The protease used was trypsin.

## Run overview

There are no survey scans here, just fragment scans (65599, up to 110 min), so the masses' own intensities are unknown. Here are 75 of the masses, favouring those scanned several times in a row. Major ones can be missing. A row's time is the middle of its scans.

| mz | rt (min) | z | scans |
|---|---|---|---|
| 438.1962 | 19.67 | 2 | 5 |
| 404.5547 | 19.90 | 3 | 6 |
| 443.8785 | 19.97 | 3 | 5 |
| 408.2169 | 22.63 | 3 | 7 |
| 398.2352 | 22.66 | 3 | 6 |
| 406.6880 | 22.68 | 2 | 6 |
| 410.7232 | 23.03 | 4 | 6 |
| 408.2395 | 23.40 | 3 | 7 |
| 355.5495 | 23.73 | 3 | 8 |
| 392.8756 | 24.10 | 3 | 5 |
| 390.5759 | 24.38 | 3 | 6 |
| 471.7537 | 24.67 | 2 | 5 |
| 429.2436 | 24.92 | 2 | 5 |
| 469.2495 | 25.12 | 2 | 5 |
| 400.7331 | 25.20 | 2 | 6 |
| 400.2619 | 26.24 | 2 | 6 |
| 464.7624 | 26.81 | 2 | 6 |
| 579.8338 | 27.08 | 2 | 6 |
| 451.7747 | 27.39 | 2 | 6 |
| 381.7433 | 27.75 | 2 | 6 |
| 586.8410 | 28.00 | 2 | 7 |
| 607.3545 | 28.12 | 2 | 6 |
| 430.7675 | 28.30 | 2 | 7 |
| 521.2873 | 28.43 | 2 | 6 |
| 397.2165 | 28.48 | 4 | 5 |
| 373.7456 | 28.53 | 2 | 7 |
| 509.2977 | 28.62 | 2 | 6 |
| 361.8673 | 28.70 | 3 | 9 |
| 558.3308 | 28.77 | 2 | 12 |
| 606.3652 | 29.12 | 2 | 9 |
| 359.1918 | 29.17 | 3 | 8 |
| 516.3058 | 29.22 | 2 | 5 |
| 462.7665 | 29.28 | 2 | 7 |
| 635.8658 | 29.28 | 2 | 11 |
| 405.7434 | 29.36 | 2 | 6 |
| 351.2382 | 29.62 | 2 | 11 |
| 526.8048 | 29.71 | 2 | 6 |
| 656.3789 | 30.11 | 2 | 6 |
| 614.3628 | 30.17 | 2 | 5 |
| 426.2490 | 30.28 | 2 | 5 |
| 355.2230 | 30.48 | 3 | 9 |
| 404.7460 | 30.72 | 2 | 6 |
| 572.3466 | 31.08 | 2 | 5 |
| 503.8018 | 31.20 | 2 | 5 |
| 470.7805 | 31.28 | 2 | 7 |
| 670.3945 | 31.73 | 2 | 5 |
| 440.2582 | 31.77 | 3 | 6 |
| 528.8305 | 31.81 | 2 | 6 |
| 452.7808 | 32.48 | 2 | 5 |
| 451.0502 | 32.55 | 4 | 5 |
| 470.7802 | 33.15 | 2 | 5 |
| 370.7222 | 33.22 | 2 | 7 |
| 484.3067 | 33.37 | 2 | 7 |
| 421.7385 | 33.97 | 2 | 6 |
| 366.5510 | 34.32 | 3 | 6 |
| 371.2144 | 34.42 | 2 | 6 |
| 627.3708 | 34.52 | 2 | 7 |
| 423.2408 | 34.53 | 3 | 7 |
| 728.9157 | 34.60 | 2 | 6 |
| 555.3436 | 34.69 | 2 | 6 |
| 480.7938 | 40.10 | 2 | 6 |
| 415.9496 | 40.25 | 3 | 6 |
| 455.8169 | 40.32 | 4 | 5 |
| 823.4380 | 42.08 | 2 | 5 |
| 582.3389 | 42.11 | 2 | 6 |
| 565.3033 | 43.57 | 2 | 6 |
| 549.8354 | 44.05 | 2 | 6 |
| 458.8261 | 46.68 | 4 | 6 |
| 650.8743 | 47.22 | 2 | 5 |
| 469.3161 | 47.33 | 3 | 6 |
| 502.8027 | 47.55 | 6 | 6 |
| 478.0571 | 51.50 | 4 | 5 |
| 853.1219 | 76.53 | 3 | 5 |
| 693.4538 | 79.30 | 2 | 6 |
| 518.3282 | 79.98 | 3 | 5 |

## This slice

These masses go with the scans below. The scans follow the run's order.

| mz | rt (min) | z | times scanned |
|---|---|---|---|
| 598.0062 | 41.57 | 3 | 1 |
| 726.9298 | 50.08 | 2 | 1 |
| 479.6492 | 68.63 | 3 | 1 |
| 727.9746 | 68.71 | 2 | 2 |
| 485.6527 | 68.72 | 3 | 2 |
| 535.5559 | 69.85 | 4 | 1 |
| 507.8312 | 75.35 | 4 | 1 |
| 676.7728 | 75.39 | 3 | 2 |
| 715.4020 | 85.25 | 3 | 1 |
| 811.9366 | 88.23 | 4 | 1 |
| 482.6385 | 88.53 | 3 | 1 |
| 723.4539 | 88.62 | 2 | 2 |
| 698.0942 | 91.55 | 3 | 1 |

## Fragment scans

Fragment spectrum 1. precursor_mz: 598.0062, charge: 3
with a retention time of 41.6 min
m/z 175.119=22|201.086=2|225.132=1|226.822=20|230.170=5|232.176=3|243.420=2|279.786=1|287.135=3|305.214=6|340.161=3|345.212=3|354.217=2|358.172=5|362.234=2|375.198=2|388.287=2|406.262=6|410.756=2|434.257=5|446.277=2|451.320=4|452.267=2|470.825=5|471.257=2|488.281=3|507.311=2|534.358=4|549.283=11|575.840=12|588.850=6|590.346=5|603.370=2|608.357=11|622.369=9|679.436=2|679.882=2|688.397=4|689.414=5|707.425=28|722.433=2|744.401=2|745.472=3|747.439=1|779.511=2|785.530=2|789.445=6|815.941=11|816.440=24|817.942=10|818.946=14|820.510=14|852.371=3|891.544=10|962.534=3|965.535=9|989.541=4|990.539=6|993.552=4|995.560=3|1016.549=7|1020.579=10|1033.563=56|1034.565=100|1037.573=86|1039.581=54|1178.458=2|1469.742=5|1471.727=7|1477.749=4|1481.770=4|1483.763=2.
Peptide call: no peptide assigned
A peptide near this m/z would explain some peaks: (+304.21)-TTTVIAER (2+, m/z 597.85): y1 175.119, y3 375.198, y4 488.281, b2 507.311, b3 608.357, y6 688.397, b4 707.425, y7 789.445, b5 820.510, b6 891.544

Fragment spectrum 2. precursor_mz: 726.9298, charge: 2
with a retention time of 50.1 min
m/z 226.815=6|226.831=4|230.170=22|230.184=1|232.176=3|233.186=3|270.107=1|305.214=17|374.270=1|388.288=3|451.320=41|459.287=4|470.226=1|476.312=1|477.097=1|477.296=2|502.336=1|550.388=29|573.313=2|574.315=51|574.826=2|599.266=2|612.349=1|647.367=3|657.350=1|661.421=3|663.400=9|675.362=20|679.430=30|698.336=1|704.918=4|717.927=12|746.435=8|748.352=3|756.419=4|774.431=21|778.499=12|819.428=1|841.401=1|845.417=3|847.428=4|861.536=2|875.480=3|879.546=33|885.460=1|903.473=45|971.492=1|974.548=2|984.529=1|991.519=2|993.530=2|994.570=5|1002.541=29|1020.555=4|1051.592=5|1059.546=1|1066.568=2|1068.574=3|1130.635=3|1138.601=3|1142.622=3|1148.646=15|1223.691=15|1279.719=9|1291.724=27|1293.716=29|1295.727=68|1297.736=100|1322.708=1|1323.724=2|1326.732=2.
Peptide call: (+304.21)-PGDTVEVK(+304.21)
Probability: 0.99
Matched peaks:
| m/z | ion |
|---|---|
| 305.214 | whole tag |
| 374.270 | a1 |
| 451.320 | y1 |
| 459.287 | b2 |
| 550.388 | y2 |
| 574.315 | b3 |
| 647.367 | a4 |
| 657.350 | b4-H2O |
| 661.421 | y3-H2O |
| 675.362 | b4 |
| 679.430 | y3 |
| 717.927 | parent-H2O^2+ |
| 746.435 | a5 |
| 756.419 | b5-H2O |
| 774.431 | b5 |
| 778.499 | y4 |
| 861.536 | y5-H2O |
| 875.480 | a6 |
| 879.546 | y5 |
| 885.460 | b6-H2O |
| 903.473 | b6 |
| 974.548 | a7 |
| 984.529 | b7-H2O |
| 994.570 | y6 |
| 1002.541 | b7 |
| 1051.592 | y7 |

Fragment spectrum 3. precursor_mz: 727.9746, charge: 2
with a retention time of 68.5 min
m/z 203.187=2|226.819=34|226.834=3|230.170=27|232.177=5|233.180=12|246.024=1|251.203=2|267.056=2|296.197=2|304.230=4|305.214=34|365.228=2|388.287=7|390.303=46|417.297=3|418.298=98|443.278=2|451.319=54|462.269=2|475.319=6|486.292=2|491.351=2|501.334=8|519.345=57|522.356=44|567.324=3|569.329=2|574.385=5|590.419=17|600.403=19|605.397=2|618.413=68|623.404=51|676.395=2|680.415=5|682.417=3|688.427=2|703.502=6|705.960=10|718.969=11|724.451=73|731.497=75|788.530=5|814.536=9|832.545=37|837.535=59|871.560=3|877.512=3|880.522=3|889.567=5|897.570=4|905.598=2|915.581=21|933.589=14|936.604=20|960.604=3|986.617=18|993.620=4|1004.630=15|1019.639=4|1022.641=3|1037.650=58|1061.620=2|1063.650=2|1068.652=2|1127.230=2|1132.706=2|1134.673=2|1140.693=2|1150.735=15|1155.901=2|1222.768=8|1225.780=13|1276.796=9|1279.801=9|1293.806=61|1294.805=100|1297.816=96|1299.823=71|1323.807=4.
Peptide call: (+304.21)-ITVLTTAK(+304.21)
Probability: 0.99
Matched peaks:
| m/z | ion |
|---|---|
| 305.214 | whole tag |
| 390.303 | a1 |
| 418.298 | b1 |
| 451.319 | y1 |
| 491.351 | a2 |
| 501.334 | b2-H2O |
| 519.345 | b2 |
| 522.356 | y2 |
| 590.419 | a3 |
| 600.403 | b3-H2O |
| 605.397 | y3-H2O |
| 618.413 | b3 |
| 623.404 | y3 |
| 703.502 | a4 |
| 718.969 | parent-H2O^2+ |
| 724.451 | y4 |
| 731.497 | b4 |
| 814.536 | b5-H2O |
| 832.545 | b5 |
| 837.535 | y5 |
| 905.598 | a6 |
| 915.581 | b6-H2O |
| 933.589 | b6 |
| 936.604 | y6 |
| 986.617 | b7-H2O |
| 1004.630 | b7 |
| 1019.639 | y7-H2O |
| 1037.650 | y7 |

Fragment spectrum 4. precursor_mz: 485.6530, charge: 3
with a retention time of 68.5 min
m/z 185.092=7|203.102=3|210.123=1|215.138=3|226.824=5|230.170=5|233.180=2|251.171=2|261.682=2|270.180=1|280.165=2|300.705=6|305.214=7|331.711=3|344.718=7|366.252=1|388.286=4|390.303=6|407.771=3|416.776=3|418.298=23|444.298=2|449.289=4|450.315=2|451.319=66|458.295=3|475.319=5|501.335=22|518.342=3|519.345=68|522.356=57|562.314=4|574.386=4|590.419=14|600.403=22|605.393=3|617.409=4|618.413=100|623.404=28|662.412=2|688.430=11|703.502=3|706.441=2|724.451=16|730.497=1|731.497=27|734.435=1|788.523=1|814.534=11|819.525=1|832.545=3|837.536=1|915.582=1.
The same neutral mass as scan 3, at another charge and at about the same time. Recurring here: scan 3's b3, b4, b5, y1, y2, y3, y4 and y5.
Peptide call: (+304.21)-ITVLTTAK(+304.21)
Probability: 0.99
Matched peaks:
| m/z | ion |
|---|---|
| 185.092 | int. TT-H2O |
| 203.102 | int. TT |
| 215.138 | int. LT |
| 261.682 | y2^2+ |
| 305.214 | whole tag |
| 390.303 | a1 |
| 418.298 | b1 |
| 451.319 | y1 |
| 501.335 | b2-H2O |
| 519.345 | b2 |
| 522.356 | y2 |
| 590.419 | a3 |
| 600.403 | b3-H2O |
| 605.393 | y3-H2O |
| 618.413 | b3 |
| 623.404 | y3 |
| 703.502 | a4 |
| 706.441 | y4-H2O |
| 724.451 | y4 |
| 731.497 | b4 |
| 814.534 | b5-H2O |
| 819.525 | y5-H2O |
| 832.545 | b5 |
| 837.536 | y5 |
| 915.582 | b6-H2O |

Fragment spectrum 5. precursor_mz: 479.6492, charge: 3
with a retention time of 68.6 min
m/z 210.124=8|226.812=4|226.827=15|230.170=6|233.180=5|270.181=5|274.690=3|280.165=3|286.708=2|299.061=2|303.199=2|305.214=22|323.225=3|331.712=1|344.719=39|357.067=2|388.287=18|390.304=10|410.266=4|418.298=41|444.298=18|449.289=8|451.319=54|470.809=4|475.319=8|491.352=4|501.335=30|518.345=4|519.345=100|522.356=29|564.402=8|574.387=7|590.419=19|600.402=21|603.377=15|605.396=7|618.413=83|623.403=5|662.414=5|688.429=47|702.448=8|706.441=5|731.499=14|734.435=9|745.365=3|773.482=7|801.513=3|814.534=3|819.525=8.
Relative to scan 3, this peptide measures about 18.01 Da lighter. Recurring here: that scan's b1, b2, b3, b4, y1, y2 and y3. Shifted by that mass: scan 3's b5 to 814.534, y4 to 706.441, y5 to 819.525.
Peptide call: (+304.21)-ITVLT(-18.01)TAK(+304.21)
Probability: 0.70
Next best: (+304.21)-ITVLTT(-18.01)AK(+304.21), 0.20
Localization is not certain.
Matched peaks for the leading candidate:
| m/z | ion |
|---|---|
| 303.199 | y3-H2O^2+ |
| 305.214 | whole tag |
| 344.719 | y4-H2O^2+ |
| 390.304 | a1 |
| 410.266 | y5^2+ |
| 418.298 | b1 |
| 451.319 | y1 |
| 491.352 | a2 |
| 501.335 | b2-H2O |
| 519.345 | b2 |
| 522.356 | y2 |
| 590.419 | a3 |
| 600.402 | b3-H2O |
| 605.396 | y3-H2O |
| 618.413 | b3 |
| 623.403 | y3 |
| 688.429 | y4-H2O |
| 706.441 | y4 |
| 731.499 | b4 |
| 801.513 | y5-H2O |
| 814.534 | b5 |
| 819.525 | y5 |

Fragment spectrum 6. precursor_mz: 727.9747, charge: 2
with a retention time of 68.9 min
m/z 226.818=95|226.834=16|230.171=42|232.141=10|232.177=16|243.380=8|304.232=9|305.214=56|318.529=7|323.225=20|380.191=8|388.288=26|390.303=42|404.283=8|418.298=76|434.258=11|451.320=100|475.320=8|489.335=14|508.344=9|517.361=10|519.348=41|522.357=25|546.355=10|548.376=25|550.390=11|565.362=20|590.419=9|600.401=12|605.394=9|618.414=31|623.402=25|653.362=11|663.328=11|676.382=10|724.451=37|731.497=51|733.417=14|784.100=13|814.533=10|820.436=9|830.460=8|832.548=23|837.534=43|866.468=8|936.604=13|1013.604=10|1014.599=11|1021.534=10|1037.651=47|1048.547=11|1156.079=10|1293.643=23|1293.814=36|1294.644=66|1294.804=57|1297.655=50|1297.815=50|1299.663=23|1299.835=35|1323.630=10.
Same precursor as scan 3 and at about the same time. The peaks in common include that scan's b5, y1, y2, y3, y4, y5, y6 and y7.
Peptide call: (+304.21)-ITVLTTAK(+304.21)
Probability: 0.99
Matched peaks:
| m/z | ion |
|---|---|
| 305.214 | whole tag |
| 390.303 | a1 |
| 418.298 | b1 |
| 451.320 | y1 |
| 519.348 | b2 |
| 522.357 | y2 |
| 590.419 | a3 |
| 600.401 | b3-H2O |
| 605.394 | y3-H2O |
| 618.414 | b3 |
| 623.402 | y3 |
| 724.451 | y4 |
| 731.497 | b4 |
| 814.533 | b5-H2O |
| 832.548 | b5 |
| 837.534 | y5 |
| 936.604 | y6 |
| 1037.651 | y7 |

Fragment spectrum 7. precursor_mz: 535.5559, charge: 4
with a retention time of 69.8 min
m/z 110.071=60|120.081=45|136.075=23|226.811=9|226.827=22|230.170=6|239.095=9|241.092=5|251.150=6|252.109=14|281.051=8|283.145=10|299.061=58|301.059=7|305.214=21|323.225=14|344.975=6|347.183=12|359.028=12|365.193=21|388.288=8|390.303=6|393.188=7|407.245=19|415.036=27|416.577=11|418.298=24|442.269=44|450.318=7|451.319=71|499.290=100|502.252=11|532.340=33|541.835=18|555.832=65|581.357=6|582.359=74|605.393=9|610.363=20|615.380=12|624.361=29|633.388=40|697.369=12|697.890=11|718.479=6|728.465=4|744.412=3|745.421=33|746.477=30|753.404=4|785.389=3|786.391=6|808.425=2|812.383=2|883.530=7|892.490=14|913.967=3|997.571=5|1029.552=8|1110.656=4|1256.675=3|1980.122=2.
Peptide call: (+304.21)-LNTIHNIHFYMK(+304.21)
Probability: 0.99
Matched peaks:
| m/z | ion |
|---|---|
| 110.071 | imm(H) |
| 120.081 | imm(F) |
| 136.075 | imm(Y) |
| 251.150 | int. IH |
| 252.109 | int. HN |
| 305.214 | whole tag |
| 365.193 | int. IHN |
| 390.303 | a1 |
| 416.577 | b8^3+ |
| 418.298 | b1 |
| 442.269 | b5^2+ |
| 451.319 | y1 |
| 499.290 | b6^2+ |
| 502.252 | int. HNIH |
| 532.340 | b2 |
| 555.832 | b7^2+ |
| 582.359 | y2 |
| 605.393 | a3 |
| 615.380 | b3-H2O |
| 624.361 | b8^2+ |
| 633.388 | b3 |
| 697.369 | y8^2+ |
| 697.890 | b9^2+ |
| 718.479 | a4 |
| 728.465 | b4-H2O |
| 745.421 | y3 |
| 746.477 | b4 |
| 883.530 | b5 |
| 892.490 | y4 |
| 997.571 | b6 |
| 1029.552 | y5 |
| 1110.656 | b7 |
| 1256.675 | y7 |

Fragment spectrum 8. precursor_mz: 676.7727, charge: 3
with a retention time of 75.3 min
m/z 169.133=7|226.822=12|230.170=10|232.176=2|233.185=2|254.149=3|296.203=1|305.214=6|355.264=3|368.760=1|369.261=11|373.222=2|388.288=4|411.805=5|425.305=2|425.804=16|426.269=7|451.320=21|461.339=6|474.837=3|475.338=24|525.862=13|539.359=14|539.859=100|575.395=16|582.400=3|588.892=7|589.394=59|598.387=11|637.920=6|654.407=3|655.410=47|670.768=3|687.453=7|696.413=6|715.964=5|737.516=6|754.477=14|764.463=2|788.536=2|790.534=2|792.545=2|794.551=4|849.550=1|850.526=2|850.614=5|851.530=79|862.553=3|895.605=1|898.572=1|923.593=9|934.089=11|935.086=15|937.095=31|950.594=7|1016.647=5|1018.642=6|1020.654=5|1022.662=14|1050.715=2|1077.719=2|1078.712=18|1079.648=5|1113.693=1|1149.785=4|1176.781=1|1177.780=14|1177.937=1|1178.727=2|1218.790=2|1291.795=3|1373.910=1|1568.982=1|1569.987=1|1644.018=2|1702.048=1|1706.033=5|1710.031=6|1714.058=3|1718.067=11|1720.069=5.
Peptide call: (+304.21)-K(+304.21)LVEVPVGFK(+304.21)
Probability: 0.99
Matched peaks:
| m/z | ion |
|---|---|
| 254.149 | int. PVG |
| 305.214 | whole tag |
| 369.261 | b1^2+ |
| 425.804 | b2^2+ |
| 426.269 | y5^2+ |
| 451.320 | y1 |
| 475.338 | b3^2+ |
| 539.859 | b4^2+ |
| 589.394 | b5^2+ |
| 598.387 | y2 |
| 637.920 | b6^2+ |
| 655.410 | y3 |
| 670.768 | parent-H2O^3+ |
| 687.453 | b7^2+ |
| 715.964 | b8^2+ |
| 737.516 | b1 |
| 754.477 | y4 |
| 851.530 | y5 |
| 950.594 | y6 |
| 1050.715 | a4 |
| 1078.712 | b4 |
| 1079.648 | y7 |
| 1149.785 | a5 |
| 1177.780 | b5 |
| 1291.795 | y9 |
| 1373.910 | b7 |

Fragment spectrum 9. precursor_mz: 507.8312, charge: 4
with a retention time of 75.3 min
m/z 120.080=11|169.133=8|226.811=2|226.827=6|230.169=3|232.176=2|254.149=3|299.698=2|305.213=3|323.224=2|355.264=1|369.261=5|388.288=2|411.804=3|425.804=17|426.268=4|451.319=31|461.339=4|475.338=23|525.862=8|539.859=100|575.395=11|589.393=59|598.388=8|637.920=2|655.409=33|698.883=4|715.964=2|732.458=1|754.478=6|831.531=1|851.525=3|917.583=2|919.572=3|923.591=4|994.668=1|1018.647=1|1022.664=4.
Same neutral mass as scan 8, in a different charge state and at about the same time. Shared peaks include scan 8's b6^2+, b8^2+, y1, y2, y3, y4, y5 and y5^2+.
Peptide call: (+304.21)-K(+304.21)LVEVPVGFK(+304.21)
Probability: 0.99
Matched peaks:
| m/z | ion |
|---|---|
| 120.080 | imm(F) |
| 254.149 | int. PVG |
| 299.698 | y2^2+ |
| 305.213 | whole tag |
| 369.261 | b1^2+ |
| 425.804 | b2^2+ |
| 426.268 | y5^2+ |
| 451.319 | y1 |
| 475.338 | b3^2+ |
| 539.859 | b4^2+ |
| 589.393 | b5^2+ |
| 598.388 | y2 |
| 637.920 | b6^2+ |
| 655.409 | y3 |
| 715.964 | b8^2+ |
| 754.478 | y4 |
| 851.525 | y5 |

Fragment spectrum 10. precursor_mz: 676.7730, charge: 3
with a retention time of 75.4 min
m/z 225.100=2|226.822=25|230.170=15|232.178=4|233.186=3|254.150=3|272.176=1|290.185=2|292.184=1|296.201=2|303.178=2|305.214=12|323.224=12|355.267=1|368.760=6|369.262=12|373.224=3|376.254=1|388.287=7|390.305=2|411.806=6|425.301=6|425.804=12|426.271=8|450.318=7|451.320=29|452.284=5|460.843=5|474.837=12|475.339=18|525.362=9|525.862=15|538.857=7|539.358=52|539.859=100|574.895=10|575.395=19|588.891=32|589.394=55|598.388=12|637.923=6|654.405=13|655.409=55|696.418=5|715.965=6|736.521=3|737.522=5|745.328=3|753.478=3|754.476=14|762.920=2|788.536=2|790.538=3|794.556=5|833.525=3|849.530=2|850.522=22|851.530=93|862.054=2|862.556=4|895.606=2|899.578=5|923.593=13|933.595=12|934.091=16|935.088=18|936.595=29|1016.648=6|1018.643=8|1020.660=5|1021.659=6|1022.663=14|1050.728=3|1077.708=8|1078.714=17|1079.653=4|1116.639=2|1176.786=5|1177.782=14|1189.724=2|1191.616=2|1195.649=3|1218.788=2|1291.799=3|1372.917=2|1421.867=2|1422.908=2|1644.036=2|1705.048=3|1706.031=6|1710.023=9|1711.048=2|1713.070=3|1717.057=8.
Same precursor as scan 8 and at about the same time. The peaks in common include scan 8's y1, y2, y3, y4, y5, y5^2+, y7 and y9.
Peptide call: (+304.21)-K(+304.21)LVEVPVGFK(+304.21)
Probability: 0.99
Matched peaks:
| m/z | ion |
|---|---|
| 254.150 | int. PVG |
| 305.214 | whole tag |
| 369.262 | b1^2+ |
| 425.804 | b2^2+ |
| 426.271 | y5^2+ |
| 451.320 | y1 |
| 475.339 | b3^2+ |
| 539.859 | b4^2+ |
| 589.394 | b5^2+ |
| 598.388 | y2 |
| 637.923 | b6^2+ |
| 655.409 | y3 |
| 715.965 | b8^2+ |
| 737.522 | b1 |
| 754.476 | y4 |
| 851.530 | y5 |
| 1078.714 | b4 |
| 1079.653 | y7 |
| 1177.782 | b5 |
| 1291.799 | y9 |

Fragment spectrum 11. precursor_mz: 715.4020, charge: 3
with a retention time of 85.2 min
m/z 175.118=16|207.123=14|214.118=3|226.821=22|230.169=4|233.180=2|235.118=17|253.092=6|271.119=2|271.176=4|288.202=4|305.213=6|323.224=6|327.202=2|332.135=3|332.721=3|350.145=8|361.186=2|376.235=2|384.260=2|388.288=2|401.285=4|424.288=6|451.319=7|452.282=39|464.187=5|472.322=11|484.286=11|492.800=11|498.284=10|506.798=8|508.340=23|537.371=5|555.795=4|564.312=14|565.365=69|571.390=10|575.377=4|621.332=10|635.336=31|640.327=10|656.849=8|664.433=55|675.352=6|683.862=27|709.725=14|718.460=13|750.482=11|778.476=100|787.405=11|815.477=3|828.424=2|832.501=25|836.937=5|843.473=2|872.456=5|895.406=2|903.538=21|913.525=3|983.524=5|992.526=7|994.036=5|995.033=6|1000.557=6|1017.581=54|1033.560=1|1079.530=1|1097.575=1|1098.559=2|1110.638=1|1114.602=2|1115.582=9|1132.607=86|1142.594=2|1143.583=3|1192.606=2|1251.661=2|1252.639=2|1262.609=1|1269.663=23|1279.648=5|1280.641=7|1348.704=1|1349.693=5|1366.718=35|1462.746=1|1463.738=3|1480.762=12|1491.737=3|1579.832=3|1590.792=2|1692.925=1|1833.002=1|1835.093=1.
Peptide call: (+304.21)-FLVNPHDNANFVALLR
Probability: 0.99
Matched peaks:
| m/z | ion |
|---|---|
| 175.118 | y1 |
| 207.123 | int. PH-CO |
| 214.118 | int. VN |
| 235.118 | int. PH |
| 253.092 | int. HD |
| 271.176 | y2-NH3 |
| 288.202 | y2 |
| 305.213 | whole tag |
| 327.202 | int. LVN |
| 350.145 | int. PHD |
| 361.186 | int. NFV |
| 384.260 | y3-NH3 |
| 401.285 | y3 |
| 424.288 | a1 |
| 452.282 | b1 |
| 464.187 | int. NPHD |
| 472.322 | y4 |
| 498.284 | b6-NH3^2+ |
| 506.798 | b6^2+ |
| 537.371 | a2 |
| 555.795 | b7-NH3^2+ |
| 564.312 | b7^2+ |
| 565.365 | b2 |
| 571.390 | y5 |
| 621.332 | b8^2+ |
| 635.336 | y11^2+ |
| 656.849 | b9^2+ |
| 664.433 | b3 |
| 675.352 | y12-NH3^2+ |
| 683.862 | y12^2+ |
| 709.725 | parent-NH3^3+ |
| 718.460 | y6 |
| 750.482 | a4 |
| 778.476 | b4 |
| 787.405 | b11^2+ |
| 815.477 | y7-NH3 |
| 828.424 | b12-NH3^2+ |
| 832.501 | y7 |
| 836.937 | b12^2+ |
| 872.456 | b13^2+ |
| 903.538 | y8 |
| 1000.557 | y9-NH3 |
| 1017.581 | y9 |
| 1114.602 | y10-H2O |
| 1115.582 | y10-NH3 |
| 1132.607 | y10 |
| 1251.661 | y11-H2O |
| 1252.639 | y11-NH3 |
| 1269.663 | y11 |
| 1348.704 | y12-H2O |
| 1349.693 | y12-NH3 |
| 1366.718 | y12 |
| 1462.746 | y13-H2O |
| 1463.738 | y13-NH3 |
| 1480.762 | y13 |
| 1579.832 | y14 |
| 1692.925 | y15 |

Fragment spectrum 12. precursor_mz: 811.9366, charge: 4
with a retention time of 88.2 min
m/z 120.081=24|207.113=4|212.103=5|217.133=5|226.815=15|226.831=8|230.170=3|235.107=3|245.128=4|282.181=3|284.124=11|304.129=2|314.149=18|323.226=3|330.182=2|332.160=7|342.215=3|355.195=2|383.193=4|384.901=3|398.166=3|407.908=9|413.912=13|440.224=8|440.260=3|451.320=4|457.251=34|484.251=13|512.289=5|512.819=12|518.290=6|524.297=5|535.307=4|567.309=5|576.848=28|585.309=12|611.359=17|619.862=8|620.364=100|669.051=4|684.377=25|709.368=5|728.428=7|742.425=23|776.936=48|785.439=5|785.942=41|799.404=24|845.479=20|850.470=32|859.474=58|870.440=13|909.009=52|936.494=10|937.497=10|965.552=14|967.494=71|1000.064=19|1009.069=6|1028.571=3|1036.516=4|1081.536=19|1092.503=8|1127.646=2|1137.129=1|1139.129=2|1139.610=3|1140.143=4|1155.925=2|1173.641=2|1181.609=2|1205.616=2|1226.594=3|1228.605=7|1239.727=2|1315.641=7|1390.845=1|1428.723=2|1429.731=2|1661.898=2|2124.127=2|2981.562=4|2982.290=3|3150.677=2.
Peptide call: (+304.21)-TEGK(+304.21)QSPFSFVLSFNPADVQPNAR
Probability: 0.99
Matched peaks:
| m/z | ion |
|---|---|
| 120.081 | imm(F) |
| 207.113 | int. FS-CO |
| 212.103 | int. NP |
| 217.133 | int. PF-CO |
| 235.107 | int. FS |
| 245.128 | int. PF |
| 284.124 | int. PAD |
| 314.149 | int. SPF-H2O |
| 332.160 | int. SPF |
| 383.193 | int. PADV |
| 398.166 | int. NPAD |
| 440.224 | y4-NH3 |
| 457.251 | y4 |
| 484.251 | y9^2+ |
| 512.819 | b4^2+ |
| 535.307 | b2 |
| 576.848 | b5^2+ |
| 585.309 | y5 |
| 611.359 | b6-H2O^2+ |
| 620.364 | b6^2+ |
| 684.377 | y6 |
| 742.425 | b8^2+ |
| 776.936 | b9-H2O^2+ |
| 785.942 | b9^2+ |
| 799.404 | y7 |
| 850.470 | b10-H2O^2+ |
| 859.474 | b10^2+ |
| 870.440 | y8 |
| 909.009 | b11^2+ |
| 965.552 | b12^2+ |
| 967.494 | y9 |
| 1000.064 | b13-H2O^2+ |
| 1009.069 | b13^2+ |
| 1081.536 | y10 |
| 1139.610 | b15^2+ |
| 1228.605 | y11 |
| 1239.727 | b6 |
| 1315.641 | y12 |
| 1428.723 | y13 |
| 1429.731 | y13 13C |
| 2981.562 | b22-H2O |

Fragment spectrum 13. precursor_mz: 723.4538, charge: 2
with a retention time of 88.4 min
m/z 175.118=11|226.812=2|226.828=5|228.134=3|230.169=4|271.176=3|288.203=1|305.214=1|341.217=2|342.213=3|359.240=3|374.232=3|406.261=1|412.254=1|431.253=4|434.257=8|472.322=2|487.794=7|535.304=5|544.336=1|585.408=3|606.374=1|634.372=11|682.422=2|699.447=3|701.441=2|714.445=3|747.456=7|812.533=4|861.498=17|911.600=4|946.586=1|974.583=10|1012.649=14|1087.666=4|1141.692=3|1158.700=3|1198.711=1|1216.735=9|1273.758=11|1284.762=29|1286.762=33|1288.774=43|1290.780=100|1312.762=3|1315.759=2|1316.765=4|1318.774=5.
Peptide call: (+304.21)-ETVLNLLALR
Probability: 0.99
Matched peaks:
| m/z | ion |
|---|---|
| 175.118 | y1 |
| 271.176 | y2-NH3 |
| 288.203 | y2 |
| 305.214 | whole tag |
| 341.217 | int. LNL |
| 342.213 | y3-NH3 |
| 359.240 | y3 |
| 406.261 | a1 |
| 412.254 | int. NLLA |
| 434.257 | b1 |
| 472.322 | y4 |
| 535.304 | b2 |
| 585.408 | y5 |
| 606.374 | a3 |
| 634.372 | b3 |
| 682.422 | y6-NH3 |
| 699.447 | y6 |
| 714.445 | parent-H2O^2+ |
| 747.456 | b4 |
| 812.533 | y7 |
| 861.498 | b5 |
| 911.600 | y8 |
| 946.586 | a6 |
| 974.583 | b6 |
| 1012.649 | y9 |
| 1087.666 | b7 |
| 1158.700 | b8 |

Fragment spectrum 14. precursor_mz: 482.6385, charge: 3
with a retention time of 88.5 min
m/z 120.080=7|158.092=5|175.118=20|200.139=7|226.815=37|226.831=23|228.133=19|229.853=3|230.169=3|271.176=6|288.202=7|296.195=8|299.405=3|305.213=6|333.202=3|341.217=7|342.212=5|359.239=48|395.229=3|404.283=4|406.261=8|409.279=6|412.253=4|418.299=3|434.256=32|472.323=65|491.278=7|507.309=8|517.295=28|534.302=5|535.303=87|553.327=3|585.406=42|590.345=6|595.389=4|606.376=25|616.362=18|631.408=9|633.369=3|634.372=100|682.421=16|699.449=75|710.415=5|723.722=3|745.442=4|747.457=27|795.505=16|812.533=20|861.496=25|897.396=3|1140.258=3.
Same neutral mass as scan 13, in a different charge state and at about the same time. The peaks in common include scan 13's b5, y1, y2, y3, y4, y5, y6 and y7.
Peptide call: (+304.21)-ETVLNLLALR
Probability: 0.99
Matched peaks:
| m/z | ion |
|---|---|
| 158.092 | y1-NH3 |
| 175.118 | y1 |
| 200.139 | int. LN-CO |
| 228.133 | int. LN |
| 271.176 | y2-NH3 |
| 288.202 | y2 |
| 305.213 | whole tag |
| 341.217 | int. LNL |
| 342.212 | y3-NH3 |
| 359.239 | y3 |
| 406.261 | a1 |
| 412.253 | int. NLLA |
| 434.256 | b1 |
| 472.323 | y4 |
| 507.309 | a2 |
| 517.295 | b2-H2O |
| 535.303 | b2 |
| 585.406 | y5 |
| 606.376 | a3 |
| 616.362 | b3-H2O |
| 634.372 | b3 |
| 682.421 | y6-NH3 |
| 699.449 | y6 |
| 747.457 | b4 |
| 795.505 | y7-NH3 |
| 812.533 | y7 |
| 861.496 | b5 |

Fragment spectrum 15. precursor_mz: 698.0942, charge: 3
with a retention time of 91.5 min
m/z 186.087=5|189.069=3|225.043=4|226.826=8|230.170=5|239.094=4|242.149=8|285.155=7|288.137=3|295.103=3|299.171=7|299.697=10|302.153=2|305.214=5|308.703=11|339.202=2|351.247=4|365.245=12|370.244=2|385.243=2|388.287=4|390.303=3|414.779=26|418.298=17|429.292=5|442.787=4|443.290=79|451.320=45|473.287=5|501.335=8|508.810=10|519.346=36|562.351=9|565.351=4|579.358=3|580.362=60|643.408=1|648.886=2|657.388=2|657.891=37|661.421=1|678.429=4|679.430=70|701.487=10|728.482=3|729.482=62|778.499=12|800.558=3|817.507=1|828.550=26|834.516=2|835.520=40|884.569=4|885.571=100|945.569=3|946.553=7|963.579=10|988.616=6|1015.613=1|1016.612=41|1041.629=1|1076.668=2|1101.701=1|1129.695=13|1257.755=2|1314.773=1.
Peptide call: (+304.21)-ITPIVGMLQGVVEK(+304.21)
Probability: 0.99
Matched peaks:
| m/z | ion |
|---|---|
| 186.087 | int. QG |
| 189.069 | int. GM |
| 242.149 | int. LQ |
| 285.155 | int. QGV |
| 288.137 | int. VGM |
| 299.171 | int. LQG |
| 302.153 | int. GML |
| 305.214 | whole tag |
| 390.303 | a1 |
| 418.298 | b1 |
| 451.320 | y1 |
| 473.287 | y6-H2O^2+ |
| 501.335 | b2-H2O |
| 519.346 | b2 |
| 562.351 | y2-H2O |
| 580.362 | y2 |
| 661.421 | y3-H2O |
| 679.430 | y3 |
| 701.487 | a4 |
| 729.482 | b4 |
| 778.499 | y4 |
| 800.558 | a5 |
| 817.507 | y5-H2O |
| 828.550 | b5 |
| 835.520 | y5 |
| 885.571 | b6 |
| 945.569 | y6-H2O |
| 946.553 | y6-NH3 |
| 963.579 | y6 |
| 988.616 | a7 |
| 1016.612 | b7 |
| 1076.668 | y7 |
| 1101.701 | a8 |
| 1129.695 | b8 |
| 1257.755 | b9 |
| 1314.773 | b10 |

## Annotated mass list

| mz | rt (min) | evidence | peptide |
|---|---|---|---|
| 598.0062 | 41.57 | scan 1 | not assigned |
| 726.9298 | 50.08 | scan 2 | (+304.21)-PGDTVEVK(+304.21) |
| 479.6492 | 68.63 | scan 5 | (+304.21)-ITVLT(-18.01)TAK(+304.21) (site uncertain) |
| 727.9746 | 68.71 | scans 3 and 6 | (+304.21)-ITVLTTAK(+304.21) |
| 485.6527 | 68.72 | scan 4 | (+304.21)-ITVLTTAK(+304.21) |
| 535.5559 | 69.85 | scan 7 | (+304.21)-LNTIHNIHFYMK(+304.21) |
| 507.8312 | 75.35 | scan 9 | (+304.21)-K(+304.21)LVEVPVGFK(+304.21) |
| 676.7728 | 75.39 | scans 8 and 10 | (+304.21)-K(+304.21)LVEVPVGFK(+304.21) |
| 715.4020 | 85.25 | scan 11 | (+304.21)-FLVNPHDNANFVALLR |
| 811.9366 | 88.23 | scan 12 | (+304.21)-TEGK(+304.21)QSPFSFVLSFNPADVQPNAR |
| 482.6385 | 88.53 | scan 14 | (+304.21)-ETVLNLLALR |
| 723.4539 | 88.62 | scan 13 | (+304.21)-ETVLNLLALR |
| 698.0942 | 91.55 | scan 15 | (+304.21)-ITPIVGMLQGVVEK(+304.21) |